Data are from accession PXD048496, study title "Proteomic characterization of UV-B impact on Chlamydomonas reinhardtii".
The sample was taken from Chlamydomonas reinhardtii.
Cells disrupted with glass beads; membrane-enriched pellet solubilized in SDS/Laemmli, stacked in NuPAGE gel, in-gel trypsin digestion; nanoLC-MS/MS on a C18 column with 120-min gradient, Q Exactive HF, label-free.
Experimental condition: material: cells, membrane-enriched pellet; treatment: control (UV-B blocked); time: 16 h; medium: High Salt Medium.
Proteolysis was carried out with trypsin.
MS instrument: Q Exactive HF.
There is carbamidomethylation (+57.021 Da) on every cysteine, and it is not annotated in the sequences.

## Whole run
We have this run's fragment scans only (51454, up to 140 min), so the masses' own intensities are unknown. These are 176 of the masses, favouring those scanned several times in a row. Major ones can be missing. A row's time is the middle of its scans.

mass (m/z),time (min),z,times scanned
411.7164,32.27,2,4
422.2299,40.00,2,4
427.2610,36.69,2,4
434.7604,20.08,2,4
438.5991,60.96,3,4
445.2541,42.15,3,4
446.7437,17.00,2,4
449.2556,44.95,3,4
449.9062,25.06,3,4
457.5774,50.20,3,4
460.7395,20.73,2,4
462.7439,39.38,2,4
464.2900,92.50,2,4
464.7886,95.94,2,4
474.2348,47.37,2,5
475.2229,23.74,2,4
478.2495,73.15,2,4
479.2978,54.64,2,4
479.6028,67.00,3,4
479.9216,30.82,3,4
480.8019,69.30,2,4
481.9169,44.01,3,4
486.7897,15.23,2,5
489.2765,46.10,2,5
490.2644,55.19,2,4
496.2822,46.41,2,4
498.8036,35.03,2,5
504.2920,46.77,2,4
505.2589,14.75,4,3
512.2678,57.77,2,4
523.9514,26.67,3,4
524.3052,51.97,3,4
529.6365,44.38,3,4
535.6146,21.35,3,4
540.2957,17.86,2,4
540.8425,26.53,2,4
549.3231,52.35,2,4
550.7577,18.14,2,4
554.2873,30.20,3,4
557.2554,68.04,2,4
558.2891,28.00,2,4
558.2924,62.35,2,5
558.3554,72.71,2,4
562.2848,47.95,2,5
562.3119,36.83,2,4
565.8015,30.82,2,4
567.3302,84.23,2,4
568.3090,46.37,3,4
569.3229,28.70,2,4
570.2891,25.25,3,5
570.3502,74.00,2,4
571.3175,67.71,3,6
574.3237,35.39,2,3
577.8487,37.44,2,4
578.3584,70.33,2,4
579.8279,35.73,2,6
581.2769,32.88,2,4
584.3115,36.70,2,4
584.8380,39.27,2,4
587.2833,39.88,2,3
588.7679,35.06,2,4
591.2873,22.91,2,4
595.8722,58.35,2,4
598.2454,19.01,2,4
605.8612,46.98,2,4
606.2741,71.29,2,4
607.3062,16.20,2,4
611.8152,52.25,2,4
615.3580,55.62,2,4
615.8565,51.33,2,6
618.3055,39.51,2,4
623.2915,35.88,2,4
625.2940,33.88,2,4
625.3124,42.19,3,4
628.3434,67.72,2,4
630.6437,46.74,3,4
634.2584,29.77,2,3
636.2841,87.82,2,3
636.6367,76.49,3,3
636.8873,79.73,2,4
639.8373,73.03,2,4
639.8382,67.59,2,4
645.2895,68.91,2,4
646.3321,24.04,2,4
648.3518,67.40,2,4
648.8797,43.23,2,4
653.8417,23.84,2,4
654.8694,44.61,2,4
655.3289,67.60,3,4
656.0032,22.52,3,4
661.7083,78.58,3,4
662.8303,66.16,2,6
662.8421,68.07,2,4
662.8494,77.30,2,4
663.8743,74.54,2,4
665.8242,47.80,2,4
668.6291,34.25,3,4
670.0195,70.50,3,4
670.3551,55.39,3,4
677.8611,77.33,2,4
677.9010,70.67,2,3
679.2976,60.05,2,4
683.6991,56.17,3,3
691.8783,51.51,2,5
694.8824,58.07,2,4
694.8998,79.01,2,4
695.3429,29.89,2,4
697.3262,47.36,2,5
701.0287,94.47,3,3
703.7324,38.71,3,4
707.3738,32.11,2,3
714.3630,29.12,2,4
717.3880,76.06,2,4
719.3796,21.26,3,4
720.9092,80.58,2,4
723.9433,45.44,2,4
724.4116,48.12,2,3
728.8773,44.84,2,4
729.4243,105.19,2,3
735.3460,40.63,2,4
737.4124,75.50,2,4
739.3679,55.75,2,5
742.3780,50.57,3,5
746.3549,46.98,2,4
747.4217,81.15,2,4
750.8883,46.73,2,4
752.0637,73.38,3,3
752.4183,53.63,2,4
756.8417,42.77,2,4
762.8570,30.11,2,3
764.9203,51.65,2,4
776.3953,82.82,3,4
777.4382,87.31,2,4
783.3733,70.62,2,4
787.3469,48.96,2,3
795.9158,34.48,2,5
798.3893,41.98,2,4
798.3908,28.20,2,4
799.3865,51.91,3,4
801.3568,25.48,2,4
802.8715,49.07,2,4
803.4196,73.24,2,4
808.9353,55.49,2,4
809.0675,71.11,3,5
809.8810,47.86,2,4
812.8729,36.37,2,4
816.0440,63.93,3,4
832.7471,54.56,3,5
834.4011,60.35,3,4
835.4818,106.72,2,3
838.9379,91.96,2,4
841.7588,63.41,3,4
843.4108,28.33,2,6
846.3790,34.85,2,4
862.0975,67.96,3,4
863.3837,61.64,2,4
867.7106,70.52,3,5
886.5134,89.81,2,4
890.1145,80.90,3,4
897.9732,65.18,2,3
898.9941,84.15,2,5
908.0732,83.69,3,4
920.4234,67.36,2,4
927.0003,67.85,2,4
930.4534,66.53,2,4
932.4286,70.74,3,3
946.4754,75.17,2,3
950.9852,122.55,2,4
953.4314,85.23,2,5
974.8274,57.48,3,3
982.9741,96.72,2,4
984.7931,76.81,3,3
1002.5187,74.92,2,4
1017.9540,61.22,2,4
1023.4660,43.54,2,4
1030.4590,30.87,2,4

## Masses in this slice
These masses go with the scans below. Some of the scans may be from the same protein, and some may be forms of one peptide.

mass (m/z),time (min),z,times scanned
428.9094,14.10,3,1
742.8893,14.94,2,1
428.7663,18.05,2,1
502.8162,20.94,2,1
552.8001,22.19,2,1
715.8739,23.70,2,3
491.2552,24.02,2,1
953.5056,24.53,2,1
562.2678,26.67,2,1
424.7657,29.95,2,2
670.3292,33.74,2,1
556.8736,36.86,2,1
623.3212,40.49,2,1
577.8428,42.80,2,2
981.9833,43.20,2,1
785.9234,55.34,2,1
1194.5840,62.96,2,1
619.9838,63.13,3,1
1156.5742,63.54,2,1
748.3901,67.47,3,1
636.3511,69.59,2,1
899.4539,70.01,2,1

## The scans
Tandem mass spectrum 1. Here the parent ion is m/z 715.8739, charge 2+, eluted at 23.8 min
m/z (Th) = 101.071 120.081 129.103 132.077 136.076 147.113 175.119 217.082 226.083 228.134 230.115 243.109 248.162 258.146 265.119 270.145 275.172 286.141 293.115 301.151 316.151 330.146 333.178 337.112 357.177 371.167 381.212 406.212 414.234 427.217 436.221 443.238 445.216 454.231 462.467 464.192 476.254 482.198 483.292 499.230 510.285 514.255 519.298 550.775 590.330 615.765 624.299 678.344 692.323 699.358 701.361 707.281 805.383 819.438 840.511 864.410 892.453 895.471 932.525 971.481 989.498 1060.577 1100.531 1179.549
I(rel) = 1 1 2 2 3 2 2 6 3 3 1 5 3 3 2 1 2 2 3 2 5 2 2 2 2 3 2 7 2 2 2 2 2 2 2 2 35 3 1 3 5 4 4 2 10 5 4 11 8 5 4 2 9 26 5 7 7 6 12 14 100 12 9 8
Peptide call: NQQQITQALMQK
Confidence: 0.99
Explained peaks: 101.071 [imm. Q] | 129.103 [y1-H2O] | 147.113 [y1] | 226.083 [b2-NH3] | 243.109 [b2] | 258.146 [y2-NH3] | 275.172 [y2] | 301.151 [TQA internal] | 371.167 [b3] | 406.212 [y3] | 414.234 [ITQA internal] | 482.198 [b4-NH3] | 499.230 [b4] | 519.298 [y4] | 590.330 [y5] | 701.361 [y6-NH3] | 819.438 [y7] | 932.525 [y8] | 1060.577 [y9]

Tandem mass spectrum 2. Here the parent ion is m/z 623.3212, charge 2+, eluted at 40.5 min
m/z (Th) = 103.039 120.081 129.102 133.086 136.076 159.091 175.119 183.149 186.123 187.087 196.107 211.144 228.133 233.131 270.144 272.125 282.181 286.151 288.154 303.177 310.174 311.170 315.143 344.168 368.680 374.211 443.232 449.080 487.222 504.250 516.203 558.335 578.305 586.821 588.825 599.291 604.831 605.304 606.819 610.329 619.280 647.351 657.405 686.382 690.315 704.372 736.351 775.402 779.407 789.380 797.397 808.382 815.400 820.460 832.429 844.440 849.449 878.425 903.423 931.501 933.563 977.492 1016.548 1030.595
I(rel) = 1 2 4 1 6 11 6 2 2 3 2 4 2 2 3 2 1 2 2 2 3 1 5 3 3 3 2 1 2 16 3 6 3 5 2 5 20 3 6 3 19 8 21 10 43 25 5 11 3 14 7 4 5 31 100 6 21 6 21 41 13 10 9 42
Peptide call: GAWVGAGPEFVR
Confidence: 0.99
Explained peaks: 120.081 [imm. F] | 159.091 [imm. W] | 175.119 [y1] | 228.133 [VGA internal] | 315.143 [b3] | 599.291 [b7] | 647.351 [y5] | 704.372 [y6] | 775.402 [y7] | 815.400 [y8-NH3] | 832.429 [y8] | 931.501 [y9]
Likely also present: M(ox)IKPLSYLNVADNSGAR, 3+, precursor 622.32. Ions: 303.177 [y3] | 504.250 [y5] | 619.280 [y6] | 690.315 [y7] | 789.380 [y8] | 849.449 [b7] | 903.423 [y9]

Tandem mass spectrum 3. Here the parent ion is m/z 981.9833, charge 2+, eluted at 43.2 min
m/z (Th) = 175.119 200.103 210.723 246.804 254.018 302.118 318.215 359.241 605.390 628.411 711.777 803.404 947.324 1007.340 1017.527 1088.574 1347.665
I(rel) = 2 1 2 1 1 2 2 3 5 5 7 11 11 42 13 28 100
Peptide call: GETQSICVATLGSANDALR
Confidence: 0.90
Explained peaks: 175.119 [y1] | 359.241 [y3] | 803.404 [y8] | 1017.527 [y10] | 1088.574 [y11] | 1347.665 [y13]

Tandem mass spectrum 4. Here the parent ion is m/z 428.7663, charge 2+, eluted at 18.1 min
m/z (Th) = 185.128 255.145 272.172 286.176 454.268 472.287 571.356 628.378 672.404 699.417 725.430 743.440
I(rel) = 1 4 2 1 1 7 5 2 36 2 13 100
Peptide call: IATVSIPR
Confidence: 0.99
Explained peaks: 185.128 [b2] | 255.145 [y2-NH3] | 272.172 [y2] | 286.176 [b3] | 454.268 [b5-H2O] | 472.287 [y4] | 571.356 [y5] | 672.404 [y6] | 725.430 [y7-H2O] | 743.440 [y7]

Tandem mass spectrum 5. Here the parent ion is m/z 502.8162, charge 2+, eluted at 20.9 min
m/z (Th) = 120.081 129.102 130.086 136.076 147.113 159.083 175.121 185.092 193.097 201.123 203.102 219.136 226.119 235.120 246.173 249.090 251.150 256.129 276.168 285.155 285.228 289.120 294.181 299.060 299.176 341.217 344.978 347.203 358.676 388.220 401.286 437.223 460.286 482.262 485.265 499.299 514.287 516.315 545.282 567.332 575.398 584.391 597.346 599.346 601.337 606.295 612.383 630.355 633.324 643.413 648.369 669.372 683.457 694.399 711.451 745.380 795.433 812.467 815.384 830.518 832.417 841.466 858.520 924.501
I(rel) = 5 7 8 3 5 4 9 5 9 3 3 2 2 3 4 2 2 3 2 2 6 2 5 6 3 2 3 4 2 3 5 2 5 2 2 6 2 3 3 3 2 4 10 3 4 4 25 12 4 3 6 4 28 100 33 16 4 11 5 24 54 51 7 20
Peptide call: RLQTLVFK
Confidence: 0.90
Explained peaks: 120.081 [imm. F] | 129.102 [y1-H2O] | 130.086 [y1-NH3] | 147.113 [y1] | 276.168 [y2-H2O] | 294.181 [y2] | 499.299 [b4] | 584.391 [a5] | 612.383 [b5] | 683.457 [a6] | 711.451 [b6] | 830.518 [y7-H2O] | 858.520 [b7]
Likely also present: TTAAATM(ox)FPHLTAR, 3+, precursor 502.26. Ions: 175.121 [y1] | 203.102 [b2] | 347.203 [y3] | 460.286 [y4] | 597.346 [y5] | 694.399 [y6] | 841.466 [y7]

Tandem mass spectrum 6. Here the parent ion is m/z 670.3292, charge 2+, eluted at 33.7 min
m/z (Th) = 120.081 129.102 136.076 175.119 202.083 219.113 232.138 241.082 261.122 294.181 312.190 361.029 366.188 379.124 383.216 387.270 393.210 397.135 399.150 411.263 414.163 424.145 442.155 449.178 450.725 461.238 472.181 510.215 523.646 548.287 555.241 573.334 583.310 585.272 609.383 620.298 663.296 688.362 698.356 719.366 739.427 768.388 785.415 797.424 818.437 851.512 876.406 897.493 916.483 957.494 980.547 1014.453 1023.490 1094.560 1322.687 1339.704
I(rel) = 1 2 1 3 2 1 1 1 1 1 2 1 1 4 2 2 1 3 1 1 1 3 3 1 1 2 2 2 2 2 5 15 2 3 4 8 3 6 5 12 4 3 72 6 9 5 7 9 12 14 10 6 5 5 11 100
Peptide call: (pyro)-QESNLPDGEVLR
Confidence: 0.99
Explained peaks: 175.119 [y1] | 241.082 [b2] | 387.270 [y3] | 393.210 [y7 2+] | 399.150 [PDGE internal] | 414.163 [a4] | 424.145 [b4-H2O] | 442.155 [b4] | 555.241 [b5] | 573.334 [y5] | 688.362 [y6] | 768.388 [y7-NH3] | 785.415 [y7]

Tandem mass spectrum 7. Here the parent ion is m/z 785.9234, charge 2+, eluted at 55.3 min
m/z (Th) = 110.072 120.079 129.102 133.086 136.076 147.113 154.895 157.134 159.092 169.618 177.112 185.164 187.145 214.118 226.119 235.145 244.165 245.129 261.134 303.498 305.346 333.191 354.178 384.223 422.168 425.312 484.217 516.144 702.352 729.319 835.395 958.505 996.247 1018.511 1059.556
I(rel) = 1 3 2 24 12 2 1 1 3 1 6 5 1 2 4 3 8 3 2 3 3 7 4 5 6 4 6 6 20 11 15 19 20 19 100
Peptide call: LVGNQPFLGSWQPK
Confidence: 0.90
Explained peaks: 120.079 [imm. F] | 129.102 [y1-H2O] | 147.113 [y1] | 159.092 [imm. W] | 185.164 [a2] | 226.119 [QP internal] | 244.165 [y2] | 245.129 [PF internal] | 384.223 [b4] | 702.352 [y6] | 1059.556 [y9]

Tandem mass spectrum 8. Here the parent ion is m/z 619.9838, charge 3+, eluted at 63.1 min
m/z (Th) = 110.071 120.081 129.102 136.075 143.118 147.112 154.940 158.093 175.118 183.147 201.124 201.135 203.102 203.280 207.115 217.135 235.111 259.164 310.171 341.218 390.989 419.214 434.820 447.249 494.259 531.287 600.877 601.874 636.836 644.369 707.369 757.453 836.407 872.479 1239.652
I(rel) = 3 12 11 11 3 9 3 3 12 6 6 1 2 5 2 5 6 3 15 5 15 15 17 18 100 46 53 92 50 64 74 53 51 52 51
Peptide call: LPERDDM(ox)LDILNELR
Confidence: 0.90
Explained peaks: 158.093 [y1-NH3] | 175.118 [y1] | 183.147 [a2] | 341.218 [ILN internal] | 531.287 [y4] | 644.369 [y5] | 757.453 [y6] | 872.479 [y7]

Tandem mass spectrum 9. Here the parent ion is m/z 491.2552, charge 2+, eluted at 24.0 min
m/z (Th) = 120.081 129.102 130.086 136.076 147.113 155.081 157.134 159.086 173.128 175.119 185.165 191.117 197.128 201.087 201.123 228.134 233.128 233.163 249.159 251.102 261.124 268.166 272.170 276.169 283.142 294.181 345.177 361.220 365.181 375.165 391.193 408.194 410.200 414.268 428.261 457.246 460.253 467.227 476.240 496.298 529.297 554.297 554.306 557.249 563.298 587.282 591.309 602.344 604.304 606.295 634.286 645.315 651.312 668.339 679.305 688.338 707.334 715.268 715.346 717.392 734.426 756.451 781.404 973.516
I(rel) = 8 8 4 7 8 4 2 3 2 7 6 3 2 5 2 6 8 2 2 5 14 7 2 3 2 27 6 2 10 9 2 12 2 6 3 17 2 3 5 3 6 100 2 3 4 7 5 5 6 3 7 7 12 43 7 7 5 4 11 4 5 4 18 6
Peptide call: EAINPYFK
Confidence: 0.99
Explained peaks: 120.081 [imm. F] | 129.102 [y1-H2O] | 130.086 [y1-NH3] | 136.076 [imm. Y] | 147.113 [y1] | 201.087 [b2] | 228.134 [IN internal] | 233.128 [PY-CO internal] | 261.124 [PY internal] | 276.169 [y2-H2O] | 294.181 [y2] | 375.165 [NPY internal] | 408.194 [PYF internal] | 410.200 [b4-H2O] | 457.246 [y3] | 554.297 [y4] | 651.312 [y5-NH3] | 668.339 [y5]

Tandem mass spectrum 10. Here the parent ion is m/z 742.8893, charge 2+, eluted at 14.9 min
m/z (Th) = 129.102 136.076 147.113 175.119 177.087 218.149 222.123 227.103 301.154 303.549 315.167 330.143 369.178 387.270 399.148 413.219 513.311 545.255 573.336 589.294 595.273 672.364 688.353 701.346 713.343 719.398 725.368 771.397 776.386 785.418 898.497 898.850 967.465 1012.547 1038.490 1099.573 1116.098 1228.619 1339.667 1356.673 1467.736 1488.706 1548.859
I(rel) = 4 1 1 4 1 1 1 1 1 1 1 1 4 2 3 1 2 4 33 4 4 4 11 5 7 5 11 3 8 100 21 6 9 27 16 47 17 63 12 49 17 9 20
Relative to scan 6, this peptide measures about 145.12 Da heavier. Recurring here: scan 6's y1, y3, y5, y6 and y7.
Peptide call: KQESNLPDGEVLR
Confidence: 0.99
Explained peaks: 175.119 [y1] | 315.167 [SNL internal] | 369.178 [b3-NH3] | 387.270 [y3] | 399.148 [PDGE internal] | 573.336 [y5] | 688.353 [y6] | 785.418 [y7] | 898.497 [y8] | 1012.547 [y9] | 1099.573 [y10] | 1228.619 [y11] | 1339.667 [y12-NH3] | 1356.673 [y12]

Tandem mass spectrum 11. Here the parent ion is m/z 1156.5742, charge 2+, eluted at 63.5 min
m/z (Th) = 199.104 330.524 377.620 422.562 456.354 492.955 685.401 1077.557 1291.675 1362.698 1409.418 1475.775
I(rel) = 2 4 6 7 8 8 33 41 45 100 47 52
Peptide call: VATEYSDALADVYTQPAATLGR
Confidence: 0.60
Alternatives: none of these (prob. 0.40)
Explained peaks: 685.401 [y7] | 1077.557 [y10] | 1291.675 [y12] | 1362.698 [y13] | 1475.775 [y14]

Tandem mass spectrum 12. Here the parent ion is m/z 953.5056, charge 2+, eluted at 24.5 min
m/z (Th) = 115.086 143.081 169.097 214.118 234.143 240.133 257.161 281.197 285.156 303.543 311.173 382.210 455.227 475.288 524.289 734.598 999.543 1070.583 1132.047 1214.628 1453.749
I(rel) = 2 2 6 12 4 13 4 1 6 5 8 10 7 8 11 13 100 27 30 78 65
Peptide call: AAAAPAPAAGSAPDAAAVAAVSK
Confidence: 0.90
Explained peaks: 115.086 [a2] | 143.081 [b2] | 169.097 [AP internal] | 214.118 [b3] | 234.143 [y2] | 240.133 [AAP internal] | 257.161 [a4] | 285.156 [b4] | 311.173 [AAAP internal] | 382.210 [b5] | 455.227 [PAAGSA internal] | 475.288 [y5] | 999.543 [y11] | 1070.583 [y12] | 1214.628 [y14] | 1453.749 [y17]

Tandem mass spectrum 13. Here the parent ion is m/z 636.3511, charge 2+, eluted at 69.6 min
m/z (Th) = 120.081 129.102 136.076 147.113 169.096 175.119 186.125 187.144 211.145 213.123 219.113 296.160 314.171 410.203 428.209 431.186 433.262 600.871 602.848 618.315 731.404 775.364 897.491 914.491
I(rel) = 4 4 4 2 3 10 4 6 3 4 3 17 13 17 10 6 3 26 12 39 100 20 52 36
Peptide call: (fo)-LATNILAAEATR
Confidence: 0.90
Explained peaks: 175.119 [y1] | 213.123 [b2] | 296.160 [b3-H2O] | 314.171 [b3] | 410.203 [b4-H2O] | 428.209 [b4] | 618.315 [y6] | 731.404 [y7]

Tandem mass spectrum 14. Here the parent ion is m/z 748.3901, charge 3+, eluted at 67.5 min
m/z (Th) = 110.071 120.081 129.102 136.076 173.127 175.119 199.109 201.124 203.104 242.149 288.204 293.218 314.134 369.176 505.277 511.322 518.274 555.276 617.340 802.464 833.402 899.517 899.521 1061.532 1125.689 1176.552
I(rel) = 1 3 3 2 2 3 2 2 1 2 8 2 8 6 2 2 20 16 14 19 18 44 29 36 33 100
Peptide call: (pyro)-QGLVHVSELDDPAPTDVAAVVK
Confidence: 0.90
Explained peaks: 110.071 [imm. H] | 129.102 [y1-H2O] | 173.127 [y3 2+] | 199.109 [PT internal] | 242.149 [VAA internal] | 314.134 [PTD internal] | 518.274 [b5] | 555.276 [PTDVAA internal] | 617.340 [b6] | 802.464 [y8] | 833.402 [b8] | 899.521 [y9] | 1061.532 [b10] | 1176.552 [b11]

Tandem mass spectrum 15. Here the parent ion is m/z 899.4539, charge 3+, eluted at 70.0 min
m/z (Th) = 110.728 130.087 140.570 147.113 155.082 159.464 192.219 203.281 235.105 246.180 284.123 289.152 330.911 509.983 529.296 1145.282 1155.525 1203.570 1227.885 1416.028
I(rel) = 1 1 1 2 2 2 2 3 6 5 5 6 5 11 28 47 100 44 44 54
Peptide call: no peptide assigned

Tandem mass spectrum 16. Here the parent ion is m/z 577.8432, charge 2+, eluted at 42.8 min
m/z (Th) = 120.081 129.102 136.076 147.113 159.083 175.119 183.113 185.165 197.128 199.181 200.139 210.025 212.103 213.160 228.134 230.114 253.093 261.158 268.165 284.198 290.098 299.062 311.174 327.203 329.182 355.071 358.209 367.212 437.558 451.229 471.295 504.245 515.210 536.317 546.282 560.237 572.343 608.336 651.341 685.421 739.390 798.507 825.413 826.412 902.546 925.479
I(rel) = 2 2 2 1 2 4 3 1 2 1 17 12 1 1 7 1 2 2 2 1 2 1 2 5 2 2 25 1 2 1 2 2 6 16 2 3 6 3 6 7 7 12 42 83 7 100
Peptide call: ADAVILTLPGGK
Confidence: 0.90
Explained peaks: 129.102 [y1-H2O] | 147.113 [y1] | 230.114 [a3] | 261.158 [y3] | 358.209 [y4] | 471.295 [y5] | 572.343 [y6] | 685.421 [y7] | 798.507 [y8]

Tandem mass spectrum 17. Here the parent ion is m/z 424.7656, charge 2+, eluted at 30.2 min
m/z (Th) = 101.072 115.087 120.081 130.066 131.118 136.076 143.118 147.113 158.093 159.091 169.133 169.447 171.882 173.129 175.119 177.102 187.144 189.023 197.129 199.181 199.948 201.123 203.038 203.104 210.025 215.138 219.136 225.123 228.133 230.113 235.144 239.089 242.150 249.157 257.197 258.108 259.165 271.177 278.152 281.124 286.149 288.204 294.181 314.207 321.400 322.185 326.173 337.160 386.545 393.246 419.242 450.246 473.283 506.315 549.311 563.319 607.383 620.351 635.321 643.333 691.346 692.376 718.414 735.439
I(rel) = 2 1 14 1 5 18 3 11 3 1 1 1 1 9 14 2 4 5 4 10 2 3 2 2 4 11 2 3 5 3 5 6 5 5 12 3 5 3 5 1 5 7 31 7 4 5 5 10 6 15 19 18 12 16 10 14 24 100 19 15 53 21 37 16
Peptide call: LQTLVFK
Confidence: 0.98
Explained peaks: 101.072 [imm. Q] | 120.081 [imm. F] | 147.113 [y1] | 225.123 [b2-NH3] | 242.150 [b2] | 294.181 [y2] | 314.207 [TLV internal] | 326.173 [b3-NH3] | 393.246 [y3] | 607.383 [y5] | 718.414 [y6-NH3] | 735.439 [y6]

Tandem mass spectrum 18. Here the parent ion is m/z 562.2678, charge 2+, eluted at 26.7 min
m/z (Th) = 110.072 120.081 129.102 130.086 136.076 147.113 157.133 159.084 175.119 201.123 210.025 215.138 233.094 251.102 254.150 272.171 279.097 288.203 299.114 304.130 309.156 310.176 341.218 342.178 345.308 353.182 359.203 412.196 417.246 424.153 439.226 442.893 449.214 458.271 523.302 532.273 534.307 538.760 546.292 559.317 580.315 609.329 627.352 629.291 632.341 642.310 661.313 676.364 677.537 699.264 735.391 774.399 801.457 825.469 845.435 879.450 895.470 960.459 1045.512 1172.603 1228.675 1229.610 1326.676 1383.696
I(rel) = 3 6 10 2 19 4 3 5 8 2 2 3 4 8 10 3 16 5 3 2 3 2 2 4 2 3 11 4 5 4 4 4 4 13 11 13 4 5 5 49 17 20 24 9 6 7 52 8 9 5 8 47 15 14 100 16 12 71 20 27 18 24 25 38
Peptide call: YDALEDELR
Confidence: 0.99
Explained peaks: 136.076 [imm. Y] | 175.119 [y1] | 251.102 [a2] | 279.097 [b2] | 288.203 [y2] | 417.246 [y3] | 532.273 [y4] | 661.313 [y5] | 774.399 [y6] | 845.435 [y7] | 960.459 [y8]

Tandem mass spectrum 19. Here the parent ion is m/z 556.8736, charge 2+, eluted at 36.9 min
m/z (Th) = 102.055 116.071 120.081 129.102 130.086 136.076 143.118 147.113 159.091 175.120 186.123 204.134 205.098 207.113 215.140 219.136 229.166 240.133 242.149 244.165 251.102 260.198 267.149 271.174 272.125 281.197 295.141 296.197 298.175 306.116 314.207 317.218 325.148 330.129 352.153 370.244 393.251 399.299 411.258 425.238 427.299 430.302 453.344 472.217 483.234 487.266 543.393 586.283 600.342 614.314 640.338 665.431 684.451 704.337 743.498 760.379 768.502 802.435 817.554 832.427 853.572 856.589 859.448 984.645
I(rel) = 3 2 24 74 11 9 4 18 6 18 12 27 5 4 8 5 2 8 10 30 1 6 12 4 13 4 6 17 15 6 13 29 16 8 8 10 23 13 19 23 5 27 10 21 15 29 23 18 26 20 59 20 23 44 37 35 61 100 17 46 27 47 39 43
Peptide call: KQLTVLLLGK
Confidence: 0.99
Explained peaks: 129.102 [y1-H2O] | 130.086 [y1-NH3] | 147.113 [y1] | 186.123 [y2-H2O] | 204.134 [y2] | 229.166 [a2] | 240.133 [b2-NH3] | 296.197 [LTV-H2O internal] | 314.207 [LTV internal] | 317.218 [y3] | 370.244 [b3] | 430.302 [y4] | 543.393 [y5] | 665.431 [b6-H2O] | 743.498 [y7] | 856.589 [y8] | 984.645 [y9]

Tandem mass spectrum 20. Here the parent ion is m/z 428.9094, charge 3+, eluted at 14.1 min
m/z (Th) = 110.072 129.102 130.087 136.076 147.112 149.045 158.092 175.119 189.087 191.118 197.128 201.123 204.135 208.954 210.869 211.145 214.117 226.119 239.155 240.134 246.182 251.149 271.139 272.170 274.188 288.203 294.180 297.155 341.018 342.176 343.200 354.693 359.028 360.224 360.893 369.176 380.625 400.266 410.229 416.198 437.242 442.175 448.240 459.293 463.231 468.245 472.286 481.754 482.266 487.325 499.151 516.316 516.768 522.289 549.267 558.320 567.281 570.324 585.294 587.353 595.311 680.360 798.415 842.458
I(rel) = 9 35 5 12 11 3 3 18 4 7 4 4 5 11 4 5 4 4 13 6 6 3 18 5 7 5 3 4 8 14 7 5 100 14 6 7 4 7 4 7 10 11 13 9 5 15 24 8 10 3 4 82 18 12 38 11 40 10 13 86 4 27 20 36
Peptide call: EEKPTLAGVNVK
Confidence: 0.99
Explained peaks: 129.102 [y1-H2O] | 130.087 [y1-NH3] | 147.112 [y1] | 246.182 [y2] | 271.139 [GVN internal] | 294.180 [y6 2+] | 342.176 [AGVN internal] | 343.200 [y3-NH3] | 360.224 [y3] | 369.176 [b3-H2O] | 459.293 [y4] | 516.316 [y5] | 567.281 [b5-H2O] | 570.324 [y6-NH3] | 585.294 [b5] | 587.353 [y6] | 680.360 [b6-H2O]

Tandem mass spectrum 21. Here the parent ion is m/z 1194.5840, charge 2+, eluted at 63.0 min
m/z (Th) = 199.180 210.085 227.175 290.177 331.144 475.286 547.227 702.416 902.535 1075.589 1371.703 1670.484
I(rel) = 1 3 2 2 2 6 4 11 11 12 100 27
Peptide call: LIDTCGLEDPEAGDTVNLGALSK
Confidence: 0.60
Alternatives: none of these (prob. 0.40)
Explained peaks: 199.180 [a2] | 227.175 [b2] | 331.144 [CGL internal] | 475.286 [y5] | 702.416 [y7] | 902.535 [y9] | 1371.703 [y14]

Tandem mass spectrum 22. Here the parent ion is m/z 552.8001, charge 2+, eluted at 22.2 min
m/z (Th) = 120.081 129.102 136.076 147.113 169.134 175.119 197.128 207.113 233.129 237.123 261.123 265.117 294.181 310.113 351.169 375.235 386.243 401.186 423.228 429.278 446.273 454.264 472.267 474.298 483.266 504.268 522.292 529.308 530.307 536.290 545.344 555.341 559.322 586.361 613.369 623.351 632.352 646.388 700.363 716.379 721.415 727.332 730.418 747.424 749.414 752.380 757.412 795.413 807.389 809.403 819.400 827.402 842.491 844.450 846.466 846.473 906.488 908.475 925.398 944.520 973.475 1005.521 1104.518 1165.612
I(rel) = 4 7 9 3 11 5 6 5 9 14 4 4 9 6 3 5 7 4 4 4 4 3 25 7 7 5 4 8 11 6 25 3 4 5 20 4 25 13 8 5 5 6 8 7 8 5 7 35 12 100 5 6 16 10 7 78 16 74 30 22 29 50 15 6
Peptide call: VPVGTEVEFK
Confidence: 0.99
Explained peaks: 120.081 [imm. F] | 129.102 [y1-H2O] | 147.113 [y1] | 169.134 [a2] | 197.128 [b2] | 294.181 [y2] | 423.228 [y3] | 454.264 [b5] | 522.292 [y4] | 752.380 [y6] | 809.403 [y7] | 908.475 [y8] | 1005.521 [y9]

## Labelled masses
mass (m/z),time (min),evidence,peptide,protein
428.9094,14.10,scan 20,EEKPTLAGVNVK,Uncharacterized protein (A8IP37)
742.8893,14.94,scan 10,KQESNLPDGEVLR,Uncharacterized protein (A8IP37)
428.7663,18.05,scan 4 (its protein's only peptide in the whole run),IATVSIPR,non-specific serine/threonine protein kinase (A0A2K3DUN0) (rests on one peptide)
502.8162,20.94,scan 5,RLQTLVFK,Uncharacterized protein (A8JGF8)
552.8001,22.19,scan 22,VPVGTEVEFK,CBM20 domain-containing protein (A0A2K3CQ83)
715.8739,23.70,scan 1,NQQQITQALMQK,Uncharacterized protein (A8IP37)
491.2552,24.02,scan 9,EAINPYFK,Uncharacterized protein (A8IP37)
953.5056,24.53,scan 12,AAAAPAPAAGSAPDAAAVAAVSK,CBM20 domain-containing protein (A0A2K3CQ83)
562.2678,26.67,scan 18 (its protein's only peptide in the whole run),YDALEDELR,CCR4-NOT transcription complex subunit 3 (A0A2K3DUR5) (rests on one peptide)
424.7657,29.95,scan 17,LQTLVFK,Uncharacterized protein (A8JGF8)
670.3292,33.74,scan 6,(pyro)-QESNLPDGEVLR,Uncharacterized protein (A8IP37)
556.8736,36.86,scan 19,KQLTVLLLGK,TOC34
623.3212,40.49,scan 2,GAWVGAGPEFVR,CBM20 domain-containing protein (A0A2K3CQ83)
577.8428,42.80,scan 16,ADAVILTLPGGK,PNP
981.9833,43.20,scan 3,GETQSICVATLGSANDALR,PNP
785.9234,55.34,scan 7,LVGNQPFLGSWQPK,CBM20 domain-containing protein (A0A2K3CQ83)
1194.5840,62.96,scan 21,LIDTCGLEDPEAGDTVNLGALSK (uncertain),"TOC34, if the peptide is right"
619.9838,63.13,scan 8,LPERDDM(ox)LDILNELR,TOC34
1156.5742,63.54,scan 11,VATEYSDALADVYTQPAATLGR (uncertain),"CBM20 domain-containing protein (A0A2K3CQ83), if the peptide is right"
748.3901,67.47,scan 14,(pyro)-QGLVHVSELDDPAPTDVAAVVK,PNP
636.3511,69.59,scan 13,(fo)-LATNILAAEATR,Uncharacterized protein (A8IP37)
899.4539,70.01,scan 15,not assigned,-

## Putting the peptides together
- Scans 1, 6, 9, 10, 13 and 20: 6 peptides of Uncharacterized protein (CHLRE_06g298350v5, A8IP37). These scans cover residues 5-16, 100-119, 294-306 and 322-333 of its 425 residues.
- Scans 2, 7, 12 and 22: 4 peptides of CBM20 domain-containing protein (CHLRE_17g719900v5, A0A2K3CQ83). These scans cover residues 61-74, 93-102, 226-237 and 845-867 of its 1244 residues. Scan 11 may belong here too.
- Scans 3, 14 and 16: 3 peptides of polyribonucleotide nucleotidyltransferase (PNP, Q1G2Y1). These scans cover residues 84-95, 447-465 and 755-776 of its 854 residues.
- Scans 5 and 17: 2 peptides of Uncharacterized protein (CHLRE_08g359750v5, A8JGF8). These scans cover residues 110-117 of its 190 residues.
- Scans 8 and 19: 2 peptides of Translocase of chloroplast 34 homolog, chloroplastic (TOC34, A8HYJ1). These scans cover residues 72-86 and 91-100 of its 397 residues. Scan 21 may belong here too.